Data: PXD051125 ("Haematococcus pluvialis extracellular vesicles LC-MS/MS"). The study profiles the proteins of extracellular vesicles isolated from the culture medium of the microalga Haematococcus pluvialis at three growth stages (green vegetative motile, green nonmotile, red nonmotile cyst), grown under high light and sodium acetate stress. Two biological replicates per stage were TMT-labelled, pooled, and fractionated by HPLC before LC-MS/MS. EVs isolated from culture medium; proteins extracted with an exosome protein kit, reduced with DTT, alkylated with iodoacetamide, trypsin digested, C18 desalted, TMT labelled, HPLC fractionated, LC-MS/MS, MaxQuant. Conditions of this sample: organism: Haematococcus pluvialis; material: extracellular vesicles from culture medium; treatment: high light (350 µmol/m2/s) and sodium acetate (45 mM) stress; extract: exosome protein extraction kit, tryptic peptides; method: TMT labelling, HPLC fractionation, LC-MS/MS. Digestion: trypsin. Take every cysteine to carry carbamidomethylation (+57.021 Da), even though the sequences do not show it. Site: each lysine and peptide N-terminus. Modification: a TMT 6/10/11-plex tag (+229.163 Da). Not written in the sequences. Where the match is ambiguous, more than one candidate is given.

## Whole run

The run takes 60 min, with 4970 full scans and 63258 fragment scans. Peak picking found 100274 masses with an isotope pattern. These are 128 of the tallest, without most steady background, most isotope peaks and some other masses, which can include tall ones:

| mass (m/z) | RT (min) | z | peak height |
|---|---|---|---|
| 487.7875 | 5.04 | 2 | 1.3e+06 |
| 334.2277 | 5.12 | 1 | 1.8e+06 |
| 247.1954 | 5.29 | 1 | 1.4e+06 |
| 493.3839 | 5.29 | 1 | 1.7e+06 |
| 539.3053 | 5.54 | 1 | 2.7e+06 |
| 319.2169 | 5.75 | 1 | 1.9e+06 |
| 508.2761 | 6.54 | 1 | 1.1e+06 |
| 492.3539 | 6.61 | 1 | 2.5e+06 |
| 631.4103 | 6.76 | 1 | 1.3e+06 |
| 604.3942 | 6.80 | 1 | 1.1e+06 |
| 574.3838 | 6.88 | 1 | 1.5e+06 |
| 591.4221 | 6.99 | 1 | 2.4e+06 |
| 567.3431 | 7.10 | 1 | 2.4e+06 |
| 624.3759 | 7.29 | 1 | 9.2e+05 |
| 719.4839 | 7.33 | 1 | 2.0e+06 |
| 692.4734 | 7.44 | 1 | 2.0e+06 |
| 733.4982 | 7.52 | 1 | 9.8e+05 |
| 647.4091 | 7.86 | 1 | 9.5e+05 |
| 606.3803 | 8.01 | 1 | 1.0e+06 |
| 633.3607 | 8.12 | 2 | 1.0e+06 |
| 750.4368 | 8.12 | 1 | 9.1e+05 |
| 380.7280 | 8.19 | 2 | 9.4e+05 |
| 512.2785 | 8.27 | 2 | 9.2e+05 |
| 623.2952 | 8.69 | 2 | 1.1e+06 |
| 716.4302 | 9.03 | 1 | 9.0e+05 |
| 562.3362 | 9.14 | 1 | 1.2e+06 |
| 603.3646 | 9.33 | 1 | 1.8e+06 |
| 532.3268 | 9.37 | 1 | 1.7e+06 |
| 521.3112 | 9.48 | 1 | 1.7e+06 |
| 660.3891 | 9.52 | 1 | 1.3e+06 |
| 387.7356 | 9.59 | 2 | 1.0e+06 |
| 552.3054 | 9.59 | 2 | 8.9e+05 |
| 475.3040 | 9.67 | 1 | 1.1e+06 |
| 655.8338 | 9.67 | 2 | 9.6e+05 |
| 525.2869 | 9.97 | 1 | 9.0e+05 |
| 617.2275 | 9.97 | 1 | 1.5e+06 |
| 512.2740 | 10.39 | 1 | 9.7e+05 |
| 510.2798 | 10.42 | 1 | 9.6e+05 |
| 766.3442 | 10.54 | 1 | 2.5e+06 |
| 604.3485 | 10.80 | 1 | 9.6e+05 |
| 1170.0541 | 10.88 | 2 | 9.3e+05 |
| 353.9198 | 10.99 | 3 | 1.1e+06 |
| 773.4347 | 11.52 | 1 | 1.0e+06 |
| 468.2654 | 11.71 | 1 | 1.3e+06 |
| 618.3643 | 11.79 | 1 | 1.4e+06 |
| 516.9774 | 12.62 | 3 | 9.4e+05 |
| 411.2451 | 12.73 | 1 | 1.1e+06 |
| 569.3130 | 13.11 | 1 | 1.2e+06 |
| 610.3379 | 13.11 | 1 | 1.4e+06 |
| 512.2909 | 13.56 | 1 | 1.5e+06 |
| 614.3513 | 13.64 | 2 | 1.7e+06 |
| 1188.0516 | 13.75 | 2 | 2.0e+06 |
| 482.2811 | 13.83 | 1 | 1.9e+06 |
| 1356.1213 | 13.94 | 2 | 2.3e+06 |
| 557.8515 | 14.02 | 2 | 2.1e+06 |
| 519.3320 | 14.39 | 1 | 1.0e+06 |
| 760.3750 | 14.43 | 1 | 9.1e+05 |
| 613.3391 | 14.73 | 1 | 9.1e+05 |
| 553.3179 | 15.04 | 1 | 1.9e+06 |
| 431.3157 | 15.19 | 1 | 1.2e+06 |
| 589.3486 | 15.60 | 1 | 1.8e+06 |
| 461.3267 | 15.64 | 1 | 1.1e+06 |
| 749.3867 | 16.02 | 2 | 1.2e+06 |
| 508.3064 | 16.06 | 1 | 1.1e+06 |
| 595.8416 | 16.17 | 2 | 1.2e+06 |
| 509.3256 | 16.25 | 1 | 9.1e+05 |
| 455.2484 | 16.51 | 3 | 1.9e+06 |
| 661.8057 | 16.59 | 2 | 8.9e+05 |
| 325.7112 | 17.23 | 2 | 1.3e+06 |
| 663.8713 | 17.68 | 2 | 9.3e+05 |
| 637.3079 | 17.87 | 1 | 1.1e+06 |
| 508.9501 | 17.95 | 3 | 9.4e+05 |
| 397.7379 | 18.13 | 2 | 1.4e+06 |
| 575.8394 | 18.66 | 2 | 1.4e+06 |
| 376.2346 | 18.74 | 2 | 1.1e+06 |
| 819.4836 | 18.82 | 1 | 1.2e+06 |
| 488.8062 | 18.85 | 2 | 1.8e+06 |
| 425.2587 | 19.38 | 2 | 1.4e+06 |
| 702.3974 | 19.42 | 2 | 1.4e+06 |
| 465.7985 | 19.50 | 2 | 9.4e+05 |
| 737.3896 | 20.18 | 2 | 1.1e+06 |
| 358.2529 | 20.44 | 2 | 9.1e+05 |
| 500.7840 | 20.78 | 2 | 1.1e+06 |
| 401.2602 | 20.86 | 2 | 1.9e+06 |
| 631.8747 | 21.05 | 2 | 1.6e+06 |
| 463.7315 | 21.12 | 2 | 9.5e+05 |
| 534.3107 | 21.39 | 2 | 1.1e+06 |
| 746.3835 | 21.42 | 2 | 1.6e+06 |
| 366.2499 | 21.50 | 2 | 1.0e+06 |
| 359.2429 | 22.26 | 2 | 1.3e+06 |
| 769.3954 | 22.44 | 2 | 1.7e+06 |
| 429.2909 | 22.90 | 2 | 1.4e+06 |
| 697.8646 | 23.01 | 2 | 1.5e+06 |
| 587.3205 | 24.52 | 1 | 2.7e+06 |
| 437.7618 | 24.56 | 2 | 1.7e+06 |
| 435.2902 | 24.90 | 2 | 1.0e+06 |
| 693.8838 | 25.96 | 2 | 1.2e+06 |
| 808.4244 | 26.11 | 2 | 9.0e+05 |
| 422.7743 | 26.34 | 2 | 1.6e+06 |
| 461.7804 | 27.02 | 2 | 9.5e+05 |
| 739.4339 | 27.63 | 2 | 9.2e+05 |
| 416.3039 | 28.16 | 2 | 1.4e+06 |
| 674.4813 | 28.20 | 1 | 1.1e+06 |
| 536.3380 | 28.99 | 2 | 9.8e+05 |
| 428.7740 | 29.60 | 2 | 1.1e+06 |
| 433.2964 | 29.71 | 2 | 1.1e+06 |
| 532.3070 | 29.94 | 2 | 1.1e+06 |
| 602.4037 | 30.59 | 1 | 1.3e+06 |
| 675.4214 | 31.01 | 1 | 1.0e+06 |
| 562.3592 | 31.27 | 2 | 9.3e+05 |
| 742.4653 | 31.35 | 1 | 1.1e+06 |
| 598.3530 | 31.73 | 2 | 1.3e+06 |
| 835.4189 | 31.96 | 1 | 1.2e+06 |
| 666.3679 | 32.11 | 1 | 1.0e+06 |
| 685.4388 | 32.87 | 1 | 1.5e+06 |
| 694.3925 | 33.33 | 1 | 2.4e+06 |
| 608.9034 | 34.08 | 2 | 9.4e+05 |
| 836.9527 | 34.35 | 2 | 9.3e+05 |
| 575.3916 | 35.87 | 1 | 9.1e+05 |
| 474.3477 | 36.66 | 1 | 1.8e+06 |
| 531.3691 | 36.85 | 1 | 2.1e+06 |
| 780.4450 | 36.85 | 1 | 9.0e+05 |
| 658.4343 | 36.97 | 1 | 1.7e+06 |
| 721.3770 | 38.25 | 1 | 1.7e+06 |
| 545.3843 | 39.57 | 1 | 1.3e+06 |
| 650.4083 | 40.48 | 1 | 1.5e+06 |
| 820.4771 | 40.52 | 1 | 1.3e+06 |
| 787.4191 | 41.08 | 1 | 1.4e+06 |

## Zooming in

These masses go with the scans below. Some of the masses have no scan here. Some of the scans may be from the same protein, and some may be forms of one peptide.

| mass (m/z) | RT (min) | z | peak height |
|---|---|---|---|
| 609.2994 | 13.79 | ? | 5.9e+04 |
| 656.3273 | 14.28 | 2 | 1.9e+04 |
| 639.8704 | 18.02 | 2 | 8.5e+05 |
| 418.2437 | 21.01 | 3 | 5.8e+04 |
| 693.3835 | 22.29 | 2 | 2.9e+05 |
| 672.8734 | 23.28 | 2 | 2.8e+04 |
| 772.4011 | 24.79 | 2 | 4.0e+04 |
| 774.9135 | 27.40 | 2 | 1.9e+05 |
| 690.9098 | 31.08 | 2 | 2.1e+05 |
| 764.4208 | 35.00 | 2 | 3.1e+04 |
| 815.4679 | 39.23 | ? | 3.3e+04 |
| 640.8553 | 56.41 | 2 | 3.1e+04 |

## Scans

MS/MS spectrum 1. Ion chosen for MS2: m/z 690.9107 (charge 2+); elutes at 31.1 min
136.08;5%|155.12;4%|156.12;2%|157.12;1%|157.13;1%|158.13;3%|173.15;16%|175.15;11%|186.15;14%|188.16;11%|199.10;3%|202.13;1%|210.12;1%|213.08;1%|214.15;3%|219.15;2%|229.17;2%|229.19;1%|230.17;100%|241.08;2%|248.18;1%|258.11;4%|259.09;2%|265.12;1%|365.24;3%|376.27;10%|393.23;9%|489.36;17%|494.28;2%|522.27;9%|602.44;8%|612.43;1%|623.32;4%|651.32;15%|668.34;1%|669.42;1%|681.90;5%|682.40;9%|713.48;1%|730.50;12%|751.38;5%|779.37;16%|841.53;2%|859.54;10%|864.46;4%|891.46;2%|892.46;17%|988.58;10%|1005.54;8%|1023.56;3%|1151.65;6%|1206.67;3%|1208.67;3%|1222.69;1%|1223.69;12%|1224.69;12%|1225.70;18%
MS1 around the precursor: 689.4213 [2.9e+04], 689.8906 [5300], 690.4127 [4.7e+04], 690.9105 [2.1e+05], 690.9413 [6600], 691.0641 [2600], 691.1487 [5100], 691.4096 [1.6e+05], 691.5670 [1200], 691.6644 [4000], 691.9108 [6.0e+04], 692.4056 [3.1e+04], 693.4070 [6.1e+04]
Interpretation: YEEQILK
Posterior probability: 99%
Source protein: 3-oxoacyl-[acyl-carrier-protein] reductase (HaLaN_12876, A0A699Z1P2, Haematococcus lacustris)
Labelled peaks:
whole tag 230.17
y2 489.36
b5 892.46
b4 779.37
b3 651.32
y4 730.50
y5 859.54
y1 376.27
y6 988.58
b2 522.27
b1 393.23
precursor-17(2+) 682.40
y3 602.44
b6 1005.54
precursor-18(2+) 681.90
immonium Y 136.08
a4 751.38
a5 864.46
a3 623.32
a1 365.24
y5-18 841.53
a2 494.28
y4-17 713.48

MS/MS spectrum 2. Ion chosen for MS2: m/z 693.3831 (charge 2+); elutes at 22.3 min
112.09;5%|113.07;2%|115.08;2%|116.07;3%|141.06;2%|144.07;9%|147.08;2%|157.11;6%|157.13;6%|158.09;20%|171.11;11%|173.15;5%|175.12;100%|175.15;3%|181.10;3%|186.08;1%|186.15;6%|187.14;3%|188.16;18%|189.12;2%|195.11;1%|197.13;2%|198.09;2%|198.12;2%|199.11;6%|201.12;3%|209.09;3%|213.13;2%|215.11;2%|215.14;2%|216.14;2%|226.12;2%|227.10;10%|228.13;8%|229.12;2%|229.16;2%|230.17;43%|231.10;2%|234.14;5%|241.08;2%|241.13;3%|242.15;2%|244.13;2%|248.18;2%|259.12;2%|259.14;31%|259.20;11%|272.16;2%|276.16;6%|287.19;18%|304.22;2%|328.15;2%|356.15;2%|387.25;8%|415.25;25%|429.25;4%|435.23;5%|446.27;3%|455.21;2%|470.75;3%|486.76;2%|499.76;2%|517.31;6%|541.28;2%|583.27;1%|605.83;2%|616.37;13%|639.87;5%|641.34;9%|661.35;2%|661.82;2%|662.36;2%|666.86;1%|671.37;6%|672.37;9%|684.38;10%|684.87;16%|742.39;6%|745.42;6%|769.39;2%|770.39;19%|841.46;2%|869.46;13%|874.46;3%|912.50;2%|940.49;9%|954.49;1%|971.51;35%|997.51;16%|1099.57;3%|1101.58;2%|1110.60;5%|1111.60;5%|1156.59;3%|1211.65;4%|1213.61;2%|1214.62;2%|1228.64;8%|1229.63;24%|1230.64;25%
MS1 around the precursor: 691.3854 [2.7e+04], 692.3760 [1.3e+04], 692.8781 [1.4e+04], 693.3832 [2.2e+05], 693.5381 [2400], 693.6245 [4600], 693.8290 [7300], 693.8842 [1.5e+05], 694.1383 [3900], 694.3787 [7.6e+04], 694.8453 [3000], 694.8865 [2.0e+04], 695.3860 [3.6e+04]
Interpretation: GQPEEVAGLTR
Posterior probability: 99%
Source protein: 3-oxoacyl-[acyl-carrier-protein] reductase (HaLaN_12876, A0A699Z1P2, Haematococcus lacustris)
Labelled peaks:
y1 175.12
whole tag 230.17
y9 971.51
y2-17 259.14
b2 415.25
y1-17 158.09
b5 770.39
b1 287.19
precursor-17(2+) 684.87
b8 997.51
y6 616.37
b6 869.46
a1 259.20
int(VA) 171.11
int(PE) 227.10
precursor-18(2+) 684.38
b7 940.49
b4 641.34
a2 387.25
int(VAG) 228.13
int(PE-28) 199.11
y7 745.42
y5 517.31
y1-18 157.11
a5 742.39
y2 276.16
b9 iso1 1111.60
b9 1110.60
immonium R-17 112.09
y4-17 429.25
b10 1211.65
y10 1099.57
y4 446.27
int(LT-28) 187.14
y8 874.46
int(GLT) 272.16
int(PEEV) 455.21
int(QP) 226.12
y10-18(2+) 541.28
a6 841.46
a7 912.50
int(AGL) 242.15
int(EV) 229.12
int(LT) 215.14
int(LT-18) 197.13
int(PEE) 356.15
y9-17 954.49
int(PEEVAG) 583.27

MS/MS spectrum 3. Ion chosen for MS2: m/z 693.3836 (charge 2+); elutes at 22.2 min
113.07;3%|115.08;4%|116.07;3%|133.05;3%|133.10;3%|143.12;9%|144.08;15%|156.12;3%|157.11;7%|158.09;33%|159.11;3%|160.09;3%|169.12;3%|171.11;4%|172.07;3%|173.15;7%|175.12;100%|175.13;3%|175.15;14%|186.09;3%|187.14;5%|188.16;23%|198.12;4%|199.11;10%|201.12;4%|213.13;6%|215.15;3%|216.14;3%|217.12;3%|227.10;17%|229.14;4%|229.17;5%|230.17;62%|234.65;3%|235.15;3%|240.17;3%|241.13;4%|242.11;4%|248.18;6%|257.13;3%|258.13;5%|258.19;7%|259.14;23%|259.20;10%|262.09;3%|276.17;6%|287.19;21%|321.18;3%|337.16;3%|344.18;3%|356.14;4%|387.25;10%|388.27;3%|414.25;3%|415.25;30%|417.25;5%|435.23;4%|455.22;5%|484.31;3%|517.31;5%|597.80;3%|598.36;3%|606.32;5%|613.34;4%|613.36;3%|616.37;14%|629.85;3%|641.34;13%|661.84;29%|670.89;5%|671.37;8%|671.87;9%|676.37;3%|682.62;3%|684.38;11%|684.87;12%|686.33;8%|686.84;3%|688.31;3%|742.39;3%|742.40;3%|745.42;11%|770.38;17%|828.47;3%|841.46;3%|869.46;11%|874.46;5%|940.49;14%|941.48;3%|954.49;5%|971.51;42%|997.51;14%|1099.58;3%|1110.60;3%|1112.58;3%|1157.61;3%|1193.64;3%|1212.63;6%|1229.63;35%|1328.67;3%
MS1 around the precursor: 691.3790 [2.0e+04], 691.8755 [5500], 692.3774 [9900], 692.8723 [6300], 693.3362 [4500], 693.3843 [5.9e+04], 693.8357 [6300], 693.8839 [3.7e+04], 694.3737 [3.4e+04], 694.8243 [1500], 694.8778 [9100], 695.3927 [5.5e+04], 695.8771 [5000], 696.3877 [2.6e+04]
The same precursor as scan 2 and at about the same time. The peaks in common include scan 2's y1, y2, y5, y6, y7, y8, y9 and y10.
Interpretation: GQPEEVAGLTR
Posterior probability: 99%
Source protein: 3-oxoacyl-[acyl-carrier-protein] reductase (HaLaN_12876, A0A699Z1P2, Haematococcus lacustris)
Labelled peaks:
y1 175.12
whole tag 230.17
y9 971.51
y1-17 158.09
b2 415.25
y2-17 259.14
b1 287.19
b5 770.38
int(PE) 227.10
b7 940.49
b8 997.51
y6 616.37
b4 641.34
precursor-17(2+) 684.87
y7 745.42
b6 869.46
precursor-18(2+) 684.38
a1 259.20
int(PE-28) 199.11
a2 387.25
int(VA-28) 143.12
y1-18 157.11
y2 276.17
y8 874.46
y9-17 954.49
y5 517.31
int(PEE) 356.14
int(VA) 171.11
b9 1110.60
y10 1099.58
b10-18 1193.64
a6 841.46
a3 484.31
y6-18 598.36

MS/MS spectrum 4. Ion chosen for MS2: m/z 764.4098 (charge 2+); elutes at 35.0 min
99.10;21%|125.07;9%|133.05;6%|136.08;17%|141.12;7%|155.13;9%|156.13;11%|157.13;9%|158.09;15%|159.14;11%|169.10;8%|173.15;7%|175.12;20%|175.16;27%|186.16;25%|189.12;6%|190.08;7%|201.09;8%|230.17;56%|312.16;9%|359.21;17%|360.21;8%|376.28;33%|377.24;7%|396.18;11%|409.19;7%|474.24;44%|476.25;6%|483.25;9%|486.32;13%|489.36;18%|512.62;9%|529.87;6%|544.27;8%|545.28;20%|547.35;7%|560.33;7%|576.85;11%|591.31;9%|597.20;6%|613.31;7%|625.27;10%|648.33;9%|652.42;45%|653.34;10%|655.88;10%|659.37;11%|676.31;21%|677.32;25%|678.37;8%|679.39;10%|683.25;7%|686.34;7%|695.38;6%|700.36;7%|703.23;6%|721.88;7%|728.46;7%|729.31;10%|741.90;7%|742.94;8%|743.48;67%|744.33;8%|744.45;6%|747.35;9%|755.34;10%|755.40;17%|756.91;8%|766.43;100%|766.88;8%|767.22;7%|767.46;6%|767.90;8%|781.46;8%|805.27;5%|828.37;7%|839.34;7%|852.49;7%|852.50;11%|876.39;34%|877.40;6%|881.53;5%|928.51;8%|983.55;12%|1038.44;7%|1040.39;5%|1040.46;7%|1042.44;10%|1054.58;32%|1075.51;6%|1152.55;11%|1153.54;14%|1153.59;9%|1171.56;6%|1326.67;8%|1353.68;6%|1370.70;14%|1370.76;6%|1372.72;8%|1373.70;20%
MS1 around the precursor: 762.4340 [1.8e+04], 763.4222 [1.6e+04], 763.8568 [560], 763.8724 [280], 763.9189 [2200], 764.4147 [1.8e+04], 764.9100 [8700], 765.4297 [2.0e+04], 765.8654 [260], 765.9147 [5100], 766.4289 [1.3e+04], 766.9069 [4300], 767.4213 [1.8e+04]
Interpretation: EDAMAEYIK
Posterior probability: 99%
Source protein: ACB domain-containing protein (HaLaN_03602, A0A699YHD3, Haematococcus lacustris)
Labelled peaks:
whole tag 230.17
y3 652.42
b2 474.24
b6 876.39
y1 376.28
y7 1054.58
b4 676.31
b3 545.28
y2 489.36
precursor-18(2+) 755.40
immonium Y 136.08
b1 359.21
y6 983.55
y5 852.50
b8 1152.55
b5 747.35
y4 781.46

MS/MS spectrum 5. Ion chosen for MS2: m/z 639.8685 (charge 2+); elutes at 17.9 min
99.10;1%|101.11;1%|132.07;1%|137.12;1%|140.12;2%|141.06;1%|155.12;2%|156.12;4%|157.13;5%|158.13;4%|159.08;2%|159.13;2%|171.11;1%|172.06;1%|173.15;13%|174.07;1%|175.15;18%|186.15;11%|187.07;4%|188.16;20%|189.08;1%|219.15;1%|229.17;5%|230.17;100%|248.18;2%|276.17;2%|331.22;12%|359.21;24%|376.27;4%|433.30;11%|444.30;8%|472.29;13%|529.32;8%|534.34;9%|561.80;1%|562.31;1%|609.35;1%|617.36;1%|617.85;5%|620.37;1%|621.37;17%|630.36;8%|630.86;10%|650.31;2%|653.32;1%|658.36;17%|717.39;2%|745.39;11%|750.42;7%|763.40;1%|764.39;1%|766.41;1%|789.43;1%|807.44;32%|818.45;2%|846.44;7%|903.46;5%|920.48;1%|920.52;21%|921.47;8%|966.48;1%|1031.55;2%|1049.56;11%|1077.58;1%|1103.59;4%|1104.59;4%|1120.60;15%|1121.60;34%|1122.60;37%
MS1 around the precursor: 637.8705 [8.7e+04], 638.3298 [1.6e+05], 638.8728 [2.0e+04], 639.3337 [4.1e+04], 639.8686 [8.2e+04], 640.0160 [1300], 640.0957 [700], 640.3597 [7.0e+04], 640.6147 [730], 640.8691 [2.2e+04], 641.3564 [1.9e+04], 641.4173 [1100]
Interpretation: EIGESTGK
Posterior probability: 99%
Source protein: Small ribosomal subunit protein uS7c (rps7, A0A2K9YRK8, Haematococcus lacustris)
Labelled peaks:
whole tag 230.17
y6 807.44
b1 359.21
y7 920.52
b4 658.36
y4 621.37
b2 472.29
a1 331.22
b5 745.39
y2 433.30
precursor-18(2+) 630.86
y3 534.34
b3 529.32
a2 444.30
a4 630.36
b6 846.44
y5 750.42
b7 903.46
y1 376.27
a6 818.45
a5 717.39
y6-18 789.43

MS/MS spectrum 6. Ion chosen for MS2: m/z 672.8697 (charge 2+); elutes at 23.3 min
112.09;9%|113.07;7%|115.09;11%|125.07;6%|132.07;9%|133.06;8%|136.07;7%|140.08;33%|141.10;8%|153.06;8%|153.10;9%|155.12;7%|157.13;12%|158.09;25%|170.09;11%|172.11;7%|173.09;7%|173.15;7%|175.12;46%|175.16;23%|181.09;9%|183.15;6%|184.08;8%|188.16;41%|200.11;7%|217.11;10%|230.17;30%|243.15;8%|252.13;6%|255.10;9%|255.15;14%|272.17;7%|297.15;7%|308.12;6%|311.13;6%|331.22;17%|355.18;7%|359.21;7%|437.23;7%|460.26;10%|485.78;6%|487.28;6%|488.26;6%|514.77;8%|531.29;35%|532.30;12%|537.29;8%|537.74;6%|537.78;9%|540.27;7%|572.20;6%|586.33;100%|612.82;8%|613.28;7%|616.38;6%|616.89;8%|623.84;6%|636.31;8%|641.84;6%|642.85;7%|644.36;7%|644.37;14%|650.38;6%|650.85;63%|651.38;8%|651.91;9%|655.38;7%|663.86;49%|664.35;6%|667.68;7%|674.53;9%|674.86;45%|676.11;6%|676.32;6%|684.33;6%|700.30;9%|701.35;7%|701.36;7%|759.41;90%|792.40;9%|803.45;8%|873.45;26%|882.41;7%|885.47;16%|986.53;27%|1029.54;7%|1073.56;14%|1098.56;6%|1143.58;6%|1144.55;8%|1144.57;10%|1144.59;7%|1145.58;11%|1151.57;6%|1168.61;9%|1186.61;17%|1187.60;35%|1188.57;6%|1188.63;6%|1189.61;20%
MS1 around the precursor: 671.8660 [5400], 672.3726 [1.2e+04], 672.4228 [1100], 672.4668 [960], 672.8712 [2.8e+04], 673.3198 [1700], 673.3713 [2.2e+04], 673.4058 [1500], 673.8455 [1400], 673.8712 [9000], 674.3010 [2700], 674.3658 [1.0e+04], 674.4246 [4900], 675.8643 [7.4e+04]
Interpretation: ETALDNVTPR
Posterior probability: 99%
Source protein: Small ribosomal subunit protein uS7c (rps7, A0A2K9YRK8, Haematococcus lacustris)
Labelled peaks:
y5 586.33
b5 759.41
precursor-18(2+) 663.86
y1 175.12
b3 531.29
whole tag 230.17
y9 986.53
b6 873.45
y1-17 158.09
a1 331.22
y8 885.47
b8 1073.56
b4 644.37
y2-17 255.15
b2 460.26
immonium R-17 112.09
b1 359.21
y2 272.17
precursor-17(2+) 664.35
y6-17 684.33

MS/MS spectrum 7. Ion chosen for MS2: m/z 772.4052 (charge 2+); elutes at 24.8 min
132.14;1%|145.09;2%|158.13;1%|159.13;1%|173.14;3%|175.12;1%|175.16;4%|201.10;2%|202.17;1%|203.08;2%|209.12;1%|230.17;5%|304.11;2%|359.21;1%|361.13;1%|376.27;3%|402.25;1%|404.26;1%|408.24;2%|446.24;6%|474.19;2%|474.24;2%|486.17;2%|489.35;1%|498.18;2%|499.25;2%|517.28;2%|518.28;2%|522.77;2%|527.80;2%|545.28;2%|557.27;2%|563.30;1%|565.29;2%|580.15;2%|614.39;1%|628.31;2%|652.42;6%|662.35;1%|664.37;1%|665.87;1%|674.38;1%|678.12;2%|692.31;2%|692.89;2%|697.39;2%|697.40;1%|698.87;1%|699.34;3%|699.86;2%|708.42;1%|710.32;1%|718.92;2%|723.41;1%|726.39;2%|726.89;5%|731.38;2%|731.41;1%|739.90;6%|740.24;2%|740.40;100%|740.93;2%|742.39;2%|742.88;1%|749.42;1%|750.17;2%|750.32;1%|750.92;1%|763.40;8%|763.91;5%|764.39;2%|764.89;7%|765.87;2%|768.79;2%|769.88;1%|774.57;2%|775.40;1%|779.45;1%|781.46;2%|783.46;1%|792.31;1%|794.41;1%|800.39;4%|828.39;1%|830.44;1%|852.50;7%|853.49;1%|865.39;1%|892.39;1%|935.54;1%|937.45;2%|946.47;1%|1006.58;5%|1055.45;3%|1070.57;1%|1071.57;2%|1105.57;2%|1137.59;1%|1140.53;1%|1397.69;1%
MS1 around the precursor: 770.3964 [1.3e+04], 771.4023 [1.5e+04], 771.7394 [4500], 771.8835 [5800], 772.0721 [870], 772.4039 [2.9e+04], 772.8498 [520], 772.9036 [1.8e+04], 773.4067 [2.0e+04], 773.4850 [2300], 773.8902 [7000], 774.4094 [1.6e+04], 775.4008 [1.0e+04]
Compared with scan 4, the neutral mass is about 15.99 Da heavier. Shared peaks include scan 4's b1, b2, b3, y1, y2, y3, y4 and y5. Shifted by that mass: that scan's b4 to 692.31, b6 to 892.39, y7 to 1070.57.
Interpretation: EDAM[Oxidation]AEYIK
Posterior probability: 99%
Source protein: ACB domain-containing protein (HaLaN_03602, A0A699YHD3, Haematococcus lacustris)
Labelled peaks:
precursor-64(2+) 740.40
precursor-18(2+) 763.40
y5 852.50
y3 652.42
a2 446.24
whole tag 230.17
b7 1055.45
y1 376.27
b4 692.31
b4-64 628.31
b3 545.28
y4 781.46
b2 474.24
a3 517.28
y7 iso1 1071.57
y6-64 935.54
y7 1070.57
b6 892.39
y2 489.35
b6-64 828.39
b1 359.21

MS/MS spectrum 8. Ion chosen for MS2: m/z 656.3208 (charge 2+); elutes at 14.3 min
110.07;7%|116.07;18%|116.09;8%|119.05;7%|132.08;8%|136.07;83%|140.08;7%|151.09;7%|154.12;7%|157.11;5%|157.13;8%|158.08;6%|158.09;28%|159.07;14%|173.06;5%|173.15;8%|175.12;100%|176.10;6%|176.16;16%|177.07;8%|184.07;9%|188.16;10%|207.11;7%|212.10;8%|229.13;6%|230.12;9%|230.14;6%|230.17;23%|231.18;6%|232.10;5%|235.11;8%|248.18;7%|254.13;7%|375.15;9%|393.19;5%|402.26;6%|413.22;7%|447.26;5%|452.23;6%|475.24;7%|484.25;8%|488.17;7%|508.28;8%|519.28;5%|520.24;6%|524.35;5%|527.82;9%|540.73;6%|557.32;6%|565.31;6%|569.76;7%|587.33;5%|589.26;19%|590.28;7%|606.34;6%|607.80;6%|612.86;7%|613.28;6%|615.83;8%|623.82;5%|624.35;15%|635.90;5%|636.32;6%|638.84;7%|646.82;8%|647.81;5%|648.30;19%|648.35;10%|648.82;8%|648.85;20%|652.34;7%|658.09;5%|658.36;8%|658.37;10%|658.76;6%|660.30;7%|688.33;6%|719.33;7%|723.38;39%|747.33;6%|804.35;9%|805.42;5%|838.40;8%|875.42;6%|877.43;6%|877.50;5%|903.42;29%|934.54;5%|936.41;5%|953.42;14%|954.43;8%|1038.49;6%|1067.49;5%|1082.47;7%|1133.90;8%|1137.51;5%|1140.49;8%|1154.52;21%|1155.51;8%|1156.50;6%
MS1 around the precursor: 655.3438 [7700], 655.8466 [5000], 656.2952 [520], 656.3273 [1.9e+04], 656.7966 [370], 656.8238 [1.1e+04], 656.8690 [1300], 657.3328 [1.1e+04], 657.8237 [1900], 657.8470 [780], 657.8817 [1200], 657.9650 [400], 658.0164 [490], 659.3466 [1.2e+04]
Interpretation: EDDASGVYAR
Posterior probability: 99%
Source protein: ABC transmembrane type-1 domain-containing protein (HaLaN_11907, A0A699Z8W8, Haematococcus lacustris)
Labelled peaks:
y1 175.12
immonium Y 136.07
y7 723.38
b7 903.42
y1-17 158.09
whole tag 230.17
b3 589.26
y9 953.42
b6 804.35
y4 508.28
y8 838.40
b4 660.30
y6 652.34
a5 719.33
b5 747.33
y5 565.31
y2-17 229.13
a7 875.42
y1-18 157.11
precursor-17(2+) 647.81
y9-17 936.41
b9 1137.51

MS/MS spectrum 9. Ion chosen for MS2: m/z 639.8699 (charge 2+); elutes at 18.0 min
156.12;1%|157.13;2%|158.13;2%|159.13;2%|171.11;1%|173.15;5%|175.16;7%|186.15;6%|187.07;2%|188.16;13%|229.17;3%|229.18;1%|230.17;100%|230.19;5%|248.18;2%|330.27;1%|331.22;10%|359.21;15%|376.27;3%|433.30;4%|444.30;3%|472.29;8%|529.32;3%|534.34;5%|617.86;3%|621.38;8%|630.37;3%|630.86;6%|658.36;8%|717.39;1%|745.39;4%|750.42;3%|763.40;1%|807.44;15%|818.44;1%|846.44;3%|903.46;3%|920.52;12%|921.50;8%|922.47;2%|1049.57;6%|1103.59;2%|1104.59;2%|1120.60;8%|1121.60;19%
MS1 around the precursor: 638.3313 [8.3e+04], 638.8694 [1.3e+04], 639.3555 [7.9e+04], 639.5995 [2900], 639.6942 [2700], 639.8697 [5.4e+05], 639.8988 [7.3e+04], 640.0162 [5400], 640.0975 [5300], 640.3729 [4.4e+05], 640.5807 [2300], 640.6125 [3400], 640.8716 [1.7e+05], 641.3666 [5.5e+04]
The same precursor as scan 5 and at about the same time. Recurring here: that scan's b7, y1, y2, y3, y4, y5, y6 and y7.
Interpretation: EIGESTGK
Posterior probability: 99%
Source protein: Small ribosomal subunit protein uS7c (rps7, A0A2K9YRK8, Haematococcus lacustris)
Labelled peaks:
whole tag 230.17
y6 807.44
b1 359.21
y7 920.52
a1 331.22
b4 658.36
y4 621.38
b2 472.29
precursor-18(2+) 630.86
y3 534.34
y2 433.30
b5 745.39
b6 846.44
a2 444.30
y5 750.42
b3 529.32
a4 630.37
y1 376.27
b7 903.46
a6 818.44
a5 717.39

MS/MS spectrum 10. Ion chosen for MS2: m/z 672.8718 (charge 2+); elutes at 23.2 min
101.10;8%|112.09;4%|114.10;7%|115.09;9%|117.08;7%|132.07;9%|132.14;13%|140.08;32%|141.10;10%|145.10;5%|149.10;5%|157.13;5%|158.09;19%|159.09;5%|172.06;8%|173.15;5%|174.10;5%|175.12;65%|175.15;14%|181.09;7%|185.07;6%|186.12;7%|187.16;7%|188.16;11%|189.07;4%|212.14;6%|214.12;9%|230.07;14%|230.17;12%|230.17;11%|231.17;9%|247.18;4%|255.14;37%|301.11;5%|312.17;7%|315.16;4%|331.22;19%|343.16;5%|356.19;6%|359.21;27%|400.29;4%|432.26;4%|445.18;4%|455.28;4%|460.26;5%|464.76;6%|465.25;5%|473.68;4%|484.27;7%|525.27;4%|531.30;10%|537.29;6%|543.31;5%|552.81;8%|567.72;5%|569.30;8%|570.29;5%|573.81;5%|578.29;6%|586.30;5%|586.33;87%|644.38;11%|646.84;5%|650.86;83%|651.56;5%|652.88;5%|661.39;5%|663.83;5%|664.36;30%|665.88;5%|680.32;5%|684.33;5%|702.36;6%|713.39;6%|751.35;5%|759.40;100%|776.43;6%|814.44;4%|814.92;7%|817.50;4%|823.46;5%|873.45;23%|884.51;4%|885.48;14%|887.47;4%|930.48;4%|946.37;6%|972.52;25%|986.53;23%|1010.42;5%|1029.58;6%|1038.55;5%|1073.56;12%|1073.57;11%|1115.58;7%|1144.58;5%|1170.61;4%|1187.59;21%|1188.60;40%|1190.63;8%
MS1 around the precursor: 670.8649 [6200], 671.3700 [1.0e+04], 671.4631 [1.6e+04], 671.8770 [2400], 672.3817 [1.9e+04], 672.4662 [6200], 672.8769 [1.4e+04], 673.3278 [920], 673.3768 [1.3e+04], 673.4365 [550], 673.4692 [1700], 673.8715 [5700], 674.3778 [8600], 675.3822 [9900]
The same precursor as scan 6 and at about the same time. The peaks in common include scan 6's b4, b5, b6, b8, y1, y5, y8 and y9.
Interpretation: ETALDNVTPR
Posterior probability: 99%
Source protein: Small ribosomal subunit protein uS7c (rps7, A0A2K9YRK8, Haematococcus lacustris)
Labelled peaks:
b5 759.40
y5 586.33
y1 175.12
y2-17 255.14
precursor-17(2+) 664.36
b1 359.21
b7 972.52
y9 986.53
b6 873.45
y1-17 158.09
a1 331.22
y8 885.48
b4 644.38
b8 1073.57
b3 531.30
int(NV) 214.12
y5-17 569.30
int(NV-28) 186.12
y3-17 356.19
b2 460.26
y6-17 684.33
y1-17 iso1 159.09
int(LDN) 343.16
b9 1170.61
int(NVT) 315.16
immonium R-17 112.09
y7 814.44
a2 432.26

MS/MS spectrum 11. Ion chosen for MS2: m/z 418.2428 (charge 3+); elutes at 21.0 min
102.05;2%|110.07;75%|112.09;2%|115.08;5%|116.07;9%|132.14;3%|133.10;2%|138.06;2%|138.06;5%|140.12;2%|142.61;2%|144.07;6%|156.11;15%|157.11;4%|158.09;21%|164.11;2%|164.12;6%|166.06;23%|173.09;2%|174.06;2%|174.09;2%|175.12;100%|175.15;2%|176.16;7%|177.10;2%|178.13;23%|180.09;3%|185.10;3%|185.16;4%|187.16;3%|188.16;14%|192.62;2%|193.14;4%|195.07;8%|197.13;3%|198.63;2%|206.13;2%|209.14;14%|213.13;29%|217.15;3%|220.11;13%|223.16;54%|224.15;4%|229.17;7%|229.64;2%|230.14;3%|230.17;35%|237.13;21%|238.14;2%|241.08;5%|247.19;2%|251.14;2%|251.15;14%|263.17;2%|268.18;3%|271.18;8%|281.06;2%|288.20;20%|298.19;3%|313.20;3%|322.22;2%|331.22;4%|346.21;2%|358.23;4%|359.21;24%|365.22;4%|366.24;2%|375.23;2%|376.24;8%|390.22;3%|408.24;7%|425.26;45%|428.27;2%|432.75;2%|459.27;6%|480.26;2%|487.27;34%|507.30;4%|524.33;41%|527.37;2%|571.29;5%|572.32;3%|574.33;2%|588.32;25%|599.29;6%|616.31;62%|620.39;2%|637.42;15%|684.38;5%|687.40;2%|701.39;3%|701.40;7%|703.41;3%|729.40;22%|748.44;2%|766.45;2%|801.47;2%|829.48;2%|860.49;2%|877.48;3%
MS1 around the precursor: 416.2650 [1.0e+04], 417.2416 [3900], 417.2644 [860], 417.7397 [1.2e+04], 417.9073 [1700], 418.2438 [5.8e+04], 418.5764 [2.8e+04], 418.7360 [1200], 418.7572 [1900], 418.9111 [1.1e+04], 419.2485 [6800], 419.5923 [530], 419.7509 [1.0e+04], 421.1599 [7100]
Interpretation: EQELVHIR
Posterior probability: 99%
Source protein: ABC transmembrane type-1 domain-containing protein (HaLaN_11907, A0A699Z8W8, Haematococcus lacustris)
Labelled peaks:
y1 175.12
immonium H 110.07
b3 616.31
int(HI-28) 223.16
y3 425.26
y4 524.33
whole tag 230.17
b2 487.27
y3(2+) 213.13
a3 588.32
b1 359.21
b4 729.40
y1-17 158.09
int(VH) 237.13
y2 288.20
y5 637.42
int(VH-28) 209.14
int(HI) 251.15
y2-17 271.18
a4 701.40
y3-17 408.24
b3-17 599.29
a2 459.27
a1 331.22
y1-18 157.11
y4-17 507.30
y7-17 877.48
immonium R-17 112.09
y5-17 620.39
y6-18 748.44
y6 766.45

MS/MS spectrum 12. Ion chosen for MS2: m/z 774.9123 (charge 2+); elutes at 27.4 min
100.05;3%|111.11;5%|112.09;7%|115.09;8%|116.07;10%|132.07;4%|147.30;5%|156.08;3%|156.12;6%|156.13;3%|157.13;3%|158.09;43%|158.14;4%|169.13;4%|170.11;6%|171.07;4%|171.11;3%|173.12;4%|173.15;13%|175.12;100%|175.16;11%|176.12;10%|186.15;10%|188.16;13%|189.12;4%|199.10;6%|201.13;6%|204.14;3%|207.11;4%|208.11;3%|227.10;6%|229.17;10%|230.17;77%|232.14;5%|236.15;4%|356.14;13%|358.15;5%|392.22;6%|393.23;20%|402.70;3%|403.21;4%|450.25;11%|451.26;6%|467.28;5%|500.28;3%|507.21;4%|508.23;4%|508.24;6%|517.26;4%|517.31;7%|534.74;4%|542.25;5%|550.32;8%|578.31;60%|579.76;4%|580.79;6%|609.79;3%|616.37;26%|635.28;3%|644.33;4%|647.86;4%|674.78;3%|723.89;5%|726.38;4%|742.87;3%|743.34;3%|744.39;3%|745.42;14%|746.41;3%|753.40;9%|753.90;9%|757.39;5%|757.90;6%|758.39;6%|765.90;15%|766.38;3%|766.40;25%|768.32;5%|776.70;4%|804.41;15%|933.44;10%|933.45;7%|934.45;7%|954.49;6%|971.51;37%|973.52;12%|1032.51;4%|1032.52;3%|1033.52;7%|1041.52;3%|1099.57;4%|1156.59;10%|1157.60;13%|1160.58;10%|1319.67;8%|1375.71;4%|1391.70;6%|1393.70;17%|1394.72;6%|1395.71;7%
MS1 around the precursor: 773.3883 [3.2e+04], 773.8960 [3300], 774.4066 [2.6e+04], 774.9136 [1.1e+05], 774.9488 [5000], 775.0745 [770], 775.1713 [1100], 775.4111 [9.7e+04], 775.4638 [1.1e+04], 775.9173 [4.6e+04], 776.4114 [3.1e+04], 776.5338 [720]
Compared with scan 3, the neutral mass is about 163.06 Da heavier. Recurring here: that scan's y1, y5, y6, y7, y9 and y10. Moved by the same mass: scan 3's b1 to 450.25 (b2 here), b2 to 578.31 (b3 here), b4 to 804.41 (b5 here), b5 to 933.45 (b6 here), b6 to 1032.52 (b7 here).
Interpretation: YGQPEEVAGLTR
Posterior probability: 99%
Source protein: 3-oxoacyl-[acyl-carrier-protein] reductase (HaLaN_12876, A0A699Z1P2, Haematococcus lacustris)
Labelled peaks:
y1 175.12
whole tag 230.17
b3 578.31
y1-17 158.09
y9 971.51
y6 616.37
precursor-17(2+) 766.40
b1 393.23
precursor-18(2+) 765.90
b5 804.41
y7 745.42
int(PEE) 356.14
y11 iso1 1157.60
b2 450.25
y11 1156.59
b9 1160.58
a3 550.32
immonium R-17 112.09
b6 iso1 934.45
y5 517.31
b6 933.45
y9-17 954.49
y10 1099.57
b7 1032.52
y5-17 500.28

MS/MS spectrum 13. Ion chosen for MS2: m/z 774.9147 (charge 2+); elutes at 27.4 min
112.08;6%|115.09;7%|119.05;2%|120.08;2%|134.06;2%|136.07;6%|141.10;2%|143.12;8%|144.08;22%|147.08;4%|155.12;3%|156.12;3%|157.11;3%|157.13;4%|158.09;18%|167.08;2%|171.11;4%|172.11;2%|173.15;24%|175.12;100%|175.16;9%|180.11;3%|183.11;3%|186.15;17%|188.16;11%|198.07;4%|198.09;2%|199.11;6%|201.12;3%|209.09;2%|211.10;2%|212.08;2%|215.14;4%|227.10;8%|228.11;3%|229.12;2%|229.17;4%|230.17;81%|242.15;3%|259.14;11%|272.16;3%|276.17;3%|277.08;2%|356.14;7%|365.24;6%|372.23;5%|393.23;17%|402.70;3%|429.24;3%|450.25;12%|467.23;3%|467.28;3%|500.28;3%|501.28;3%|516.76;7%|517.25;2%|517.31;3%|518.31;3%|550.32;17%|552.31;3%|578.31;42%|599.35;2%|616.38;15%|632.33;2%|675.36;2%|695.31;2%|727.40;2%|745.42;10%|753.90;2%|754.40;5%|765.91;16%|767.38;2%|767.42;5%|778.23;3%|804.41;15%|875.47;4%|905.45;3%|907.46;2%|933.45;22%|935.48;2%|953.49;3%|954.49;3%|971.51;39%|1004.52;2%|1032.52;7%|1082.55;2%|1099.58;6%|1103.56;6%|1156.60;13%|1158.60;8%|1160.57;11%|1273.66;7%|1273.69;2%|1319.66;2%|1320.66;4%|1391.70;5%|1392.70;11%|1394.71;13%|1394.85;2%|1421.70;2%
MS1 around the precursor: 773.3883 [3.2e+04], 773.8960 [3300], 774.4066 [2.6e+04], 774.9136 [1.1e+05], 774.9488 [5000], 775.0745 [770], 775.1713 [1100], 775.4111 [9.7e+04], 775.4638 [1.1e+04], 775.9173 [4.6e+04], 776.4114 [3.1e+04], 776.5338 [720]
Same precursor as scan 12 and at about the same time. Shared peaks include scan 12's b9, y1, y5, y6, y7, y9, y10 and y11.
Interpretation: YGQPEEVAGLTR
Posterior probability: 99%
Source protein: 3-oxoacyl-[acyl-carrier-protein] reductase (HaLaN_12876, A0A699Z1P2, Haematococcus lacustris)
Labelled peaks:
y1 175.12
whole tag 230.17
b3 578.31
y9 971.51
b6 933.45
y1-17 158.09
a3 550.32
b1 393.23
precursor-18(2+) 765.91
b5 804.41
y6 616.38
y11 1156.60
b2 450.25
y2-17 259.14
b9 1160.57
y7 745.42
int(VA-28) 143.12
int(PE) 227.10
b10 1273.66
b7 1032.52
int(PEE) 356.14
b8 1103.56
int(PE-28) 199.11
y10 1099.58
a1 365.24
immonium Y 136.07
y3-17 372.23
int(LT) 215.14
int(VA) 171.11
y4-17 429.24
int(EV-28) 201.12
a6 905.45
int(GLT) 272.16
y1-18 157.11
y9-17 954.49
int(AGL) 242.15
y9-18 953.49
y5 517.31
y5-17 500.28
b4 675.36
y6-17 599.35
int(PE-18) 209.09
int(EV) 229.12
a7 1004.52

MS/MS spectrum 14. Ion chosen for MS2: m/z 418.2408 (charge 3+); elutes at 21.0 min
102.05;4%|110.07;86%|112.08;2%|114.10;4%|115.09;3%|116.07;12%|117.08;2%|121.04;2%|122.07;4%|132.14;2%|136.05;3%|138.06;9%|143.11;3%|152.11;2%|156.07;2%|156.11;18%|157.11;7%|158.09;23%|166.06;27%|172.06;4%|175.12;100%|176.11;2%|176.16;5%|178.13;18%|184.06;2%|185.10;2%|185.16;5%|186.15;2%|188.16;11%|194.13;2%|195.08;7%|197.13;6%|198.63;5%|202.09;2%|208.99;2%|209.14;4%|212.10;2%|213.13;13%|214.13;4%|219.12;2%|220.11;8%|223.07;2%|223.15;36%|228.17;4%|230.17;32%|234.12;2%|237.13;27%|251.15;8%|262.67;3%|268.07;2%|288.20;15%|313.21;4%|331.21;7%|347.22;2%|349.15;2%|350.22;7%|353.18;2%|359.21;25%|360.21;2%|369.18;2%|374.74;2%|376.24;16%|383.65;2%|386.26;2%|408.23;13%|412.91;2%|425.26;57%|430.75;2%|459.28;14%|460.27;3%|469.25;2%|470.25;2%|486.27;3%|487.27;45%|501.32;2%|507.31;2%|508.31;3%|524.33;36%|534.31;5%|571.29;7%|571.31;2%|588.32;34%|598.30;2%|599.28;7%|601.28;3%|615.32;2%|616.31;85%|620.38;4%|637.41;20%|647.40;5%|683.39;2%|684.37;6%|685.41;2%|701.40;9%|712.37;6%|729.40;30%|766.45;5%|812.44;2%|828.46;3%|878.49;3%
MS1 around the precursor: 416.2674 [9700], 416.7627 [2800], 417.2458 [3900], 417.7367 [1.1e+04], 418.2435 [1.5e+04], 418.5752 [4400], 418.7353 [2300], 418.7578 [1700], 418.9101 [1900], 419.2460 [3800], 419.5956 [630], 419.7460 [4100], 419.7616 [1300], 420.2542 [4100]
The same precursor as scan 11 and at about the same time. Shared peaks include scan 11's b4, y1, y2, y3, y3(2+), y4, y5 and y6.
Interpretation: EQELVHIR
Posterior probability: 90%
Source protein: ABC transmembrane type-1 domain-containing protein (HaLaN_11907, A0A699Z8W8, Haematococcus lacustris)
Labelled peaks:
y1 175.12
immonium H 110.07
b3 616.31
y3 425.26
b2 487.27
int(HI-28) 223.15
y4 524.33
a3 588.32
whole tag 230.17
b4 729.40
int(VH) 237.13
b1 359.21
y1-17 158.09
y5 637.41
y2 288.20
a2 459.28
y3(2+) 213.13
y3-17 408.23
a4 701.40
int(HI) 251.15
int(LVH) 350.22
b3-17 599.28
y1-18 157.11
a1 331.21
b4-17 712.37
y6 766.45
immonium E 102.05
y5-17 620.38
int(VH-28) 209.14
y4(2+) 262.67
b5 828.46
b3-18 598.30
b2-18 469.25

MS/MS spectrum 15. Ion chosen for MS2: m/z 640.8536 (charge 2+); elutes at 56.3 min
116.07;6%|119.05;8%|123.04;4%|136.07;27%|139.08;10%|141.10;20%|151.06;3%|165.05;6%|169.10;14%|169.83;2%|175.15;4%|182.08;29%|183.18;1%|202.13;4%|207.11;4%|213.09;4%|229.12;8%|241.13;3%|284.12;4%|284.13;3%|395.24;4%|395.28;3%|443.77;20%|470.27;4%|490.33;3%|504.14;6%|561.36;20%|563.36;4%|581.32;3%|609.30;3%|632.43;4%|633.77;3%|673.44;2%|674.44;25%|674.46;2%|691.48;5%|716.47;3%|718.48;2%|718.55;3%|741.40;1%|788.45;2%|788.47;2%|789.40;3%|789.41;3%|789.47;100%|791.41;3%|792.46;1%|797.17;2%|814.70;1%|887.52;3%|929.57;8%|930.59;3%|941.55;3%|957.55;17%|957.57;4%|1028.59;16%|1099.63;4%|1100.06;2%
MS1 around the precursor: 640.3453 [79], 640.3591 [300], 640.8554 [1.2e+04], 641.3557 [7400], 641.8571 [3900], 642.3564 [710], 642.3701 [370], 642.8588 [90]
Interpretation: FLALDPAAAY
Posterior probability: 99%
Source protein: 3-oxoacyl-[acyl-carrier-protein] reductase (HaLaN_12876, A0A699Z1P2, Haematococcus lacustris)
Labelled peaks:
b5 789.47
y1 182.08
immonium Y 136.07
b4 674.44
b3 561.36
int(PA-28) 141.10
b8 1028.59
int(PA) 169.10
int(LD) 229.12
a7 929.57
b7 957.57
b9 1099.63
int(DP) 213.09
b2 490.33
y8 791.41

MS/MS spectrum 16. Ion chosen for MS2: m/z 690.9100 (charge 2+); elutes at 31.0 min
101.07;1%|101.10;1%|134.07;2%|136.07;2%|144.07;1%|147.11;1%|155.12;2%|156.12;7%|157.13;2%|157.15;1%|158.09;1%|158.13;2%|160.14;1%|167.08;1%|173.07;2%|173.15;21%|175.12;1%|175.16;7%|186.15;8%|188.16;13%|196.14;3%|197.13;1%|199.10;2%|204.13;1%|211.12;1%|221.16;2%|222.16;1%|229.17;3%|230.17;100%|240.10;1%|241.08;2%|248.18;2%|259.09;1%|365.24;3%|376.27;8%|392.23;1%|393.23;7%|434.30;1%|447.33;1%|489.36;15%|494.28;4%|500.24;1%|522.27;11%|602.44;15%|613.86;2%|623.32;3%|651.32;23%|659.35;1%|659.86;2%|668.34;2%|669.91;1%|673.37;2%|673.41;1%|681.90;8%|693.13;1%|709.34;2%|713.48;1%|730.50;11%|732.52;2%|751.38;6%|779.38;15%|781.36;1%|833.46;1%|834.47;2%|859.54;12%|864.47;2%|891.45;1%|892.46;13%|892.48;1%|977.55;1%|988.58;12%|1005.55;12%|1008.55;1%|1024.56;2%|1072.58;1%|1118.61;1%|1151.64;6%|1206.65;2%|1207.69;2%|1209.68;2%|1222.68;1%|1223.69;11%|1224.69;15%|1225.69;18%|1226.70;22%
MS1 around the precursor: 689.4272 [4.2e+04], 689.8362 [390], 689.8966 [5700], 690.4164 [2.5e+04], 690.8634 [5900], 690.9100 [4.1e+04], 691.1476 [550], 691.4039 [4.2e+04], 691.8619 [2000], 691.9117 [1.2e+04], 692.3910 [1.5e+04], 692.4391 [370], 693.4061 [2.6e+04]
The same precursor as scan 1 and at about the same time. Shared peaks include that scan's b5, b6, y1, y2, y3, y4, y5 and y6.
Interpretation: YEEQILK
Posterior probability: 99%
Source protein: 3-oxoacyl-[acyl-carrier-protein] reductase (HaLaN_12876, A0A699Z1P2, Haematococcus lacustris)
Labelled peaks:
whole tag 230.17
b3 651.32
b4 779.38
y3 602.44
y2 489.36
b5 892.46
y5 859.54
b6 1005.55
y6 988.58
b2 522.27
y4 730.50
precursor-18(2+) 681.90
y1 376.27
b1 393.23
a4 751.38
a2 494.28
a3 623.32
a1 365.24
immonium Y 136.07
a5 864.47
y4-17 713.48
a6 977.55

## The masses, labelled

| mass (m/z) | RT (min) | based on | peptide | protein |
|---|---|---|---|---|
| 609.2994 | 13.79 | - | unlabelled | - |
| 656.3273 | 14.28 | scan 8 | EDDASGVYAR | ABC transmembrane type-1 domain-containing protein (A0A699Z8W8) |
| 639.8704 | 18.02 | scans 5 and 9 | EIGESTGK | rps7 |
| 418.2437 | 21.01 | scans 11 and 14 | EQELVHIR | ABC transmembrane type-1 domain-containing protein (A0A699Z8W8) |
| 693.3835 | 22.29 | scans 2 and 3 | GQPEEVAGLTR | 3-oxoacyl-[acyl-carrier-protein] reductase (A0A699Z1P2) |
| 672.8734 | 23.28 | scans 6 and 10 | ETALDNVTPR | rps7 |
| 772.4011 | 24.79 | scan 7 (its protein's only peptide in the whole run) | EDAM[Oxidation]AEYIK | ACB domain-containing protein (A0A699YHD3) (rests on one peptide) |
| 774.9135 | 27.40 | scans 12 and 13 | YGQPEEVAGLTR | 3-oxoacyl-[acyl-carrier-protein] reductase (A0A699Z1P2) |
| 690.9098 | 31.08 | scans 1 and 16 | YEEQILK | 3-oxoacyl-[acyl-carrier-protein] reductase (A0A699Z1P2) |
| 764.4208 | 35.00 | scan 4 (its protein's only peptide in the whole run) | EDAMAEYIK | ACB domain-containing protein (A0A699YHD3) (rests on one peptide) |
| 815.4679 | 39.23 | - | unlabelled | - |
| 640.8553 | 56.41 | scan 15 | FLALDPAAAY | 3-oxoacyl-[acyl-carrier-protein] reductase (A0A699Z1P2) |

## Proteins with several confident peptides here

- Scans 1, 2, 3, 12, 13, 15 and 16: 4 peptides of 3-oxoacyl-[acyl-carrier-protein] reductase (HaLaN_12876, A0A699Z1P2, Haematococcus lacustris). These scans cover residues 268-274 and 281-302 of its 316 residues.
- Scans 5, 6, 9 and 10: 2 peptides of Small ribosomal subunit protein uS7c (rps7, A0A2K9YRK8, Haematococcus lacustris). These scans cover residues 121-128 and 135-144 of its 240 residues.
- Scans 8, 11 and 14: 2 peptides of ABC transmembrane type-1 domain-containing protein (HaLaN_11907, A0A699Z8W8, Haematococcus lacustris). These scans cover residues 102-111 and 283-290 of its 443 residues.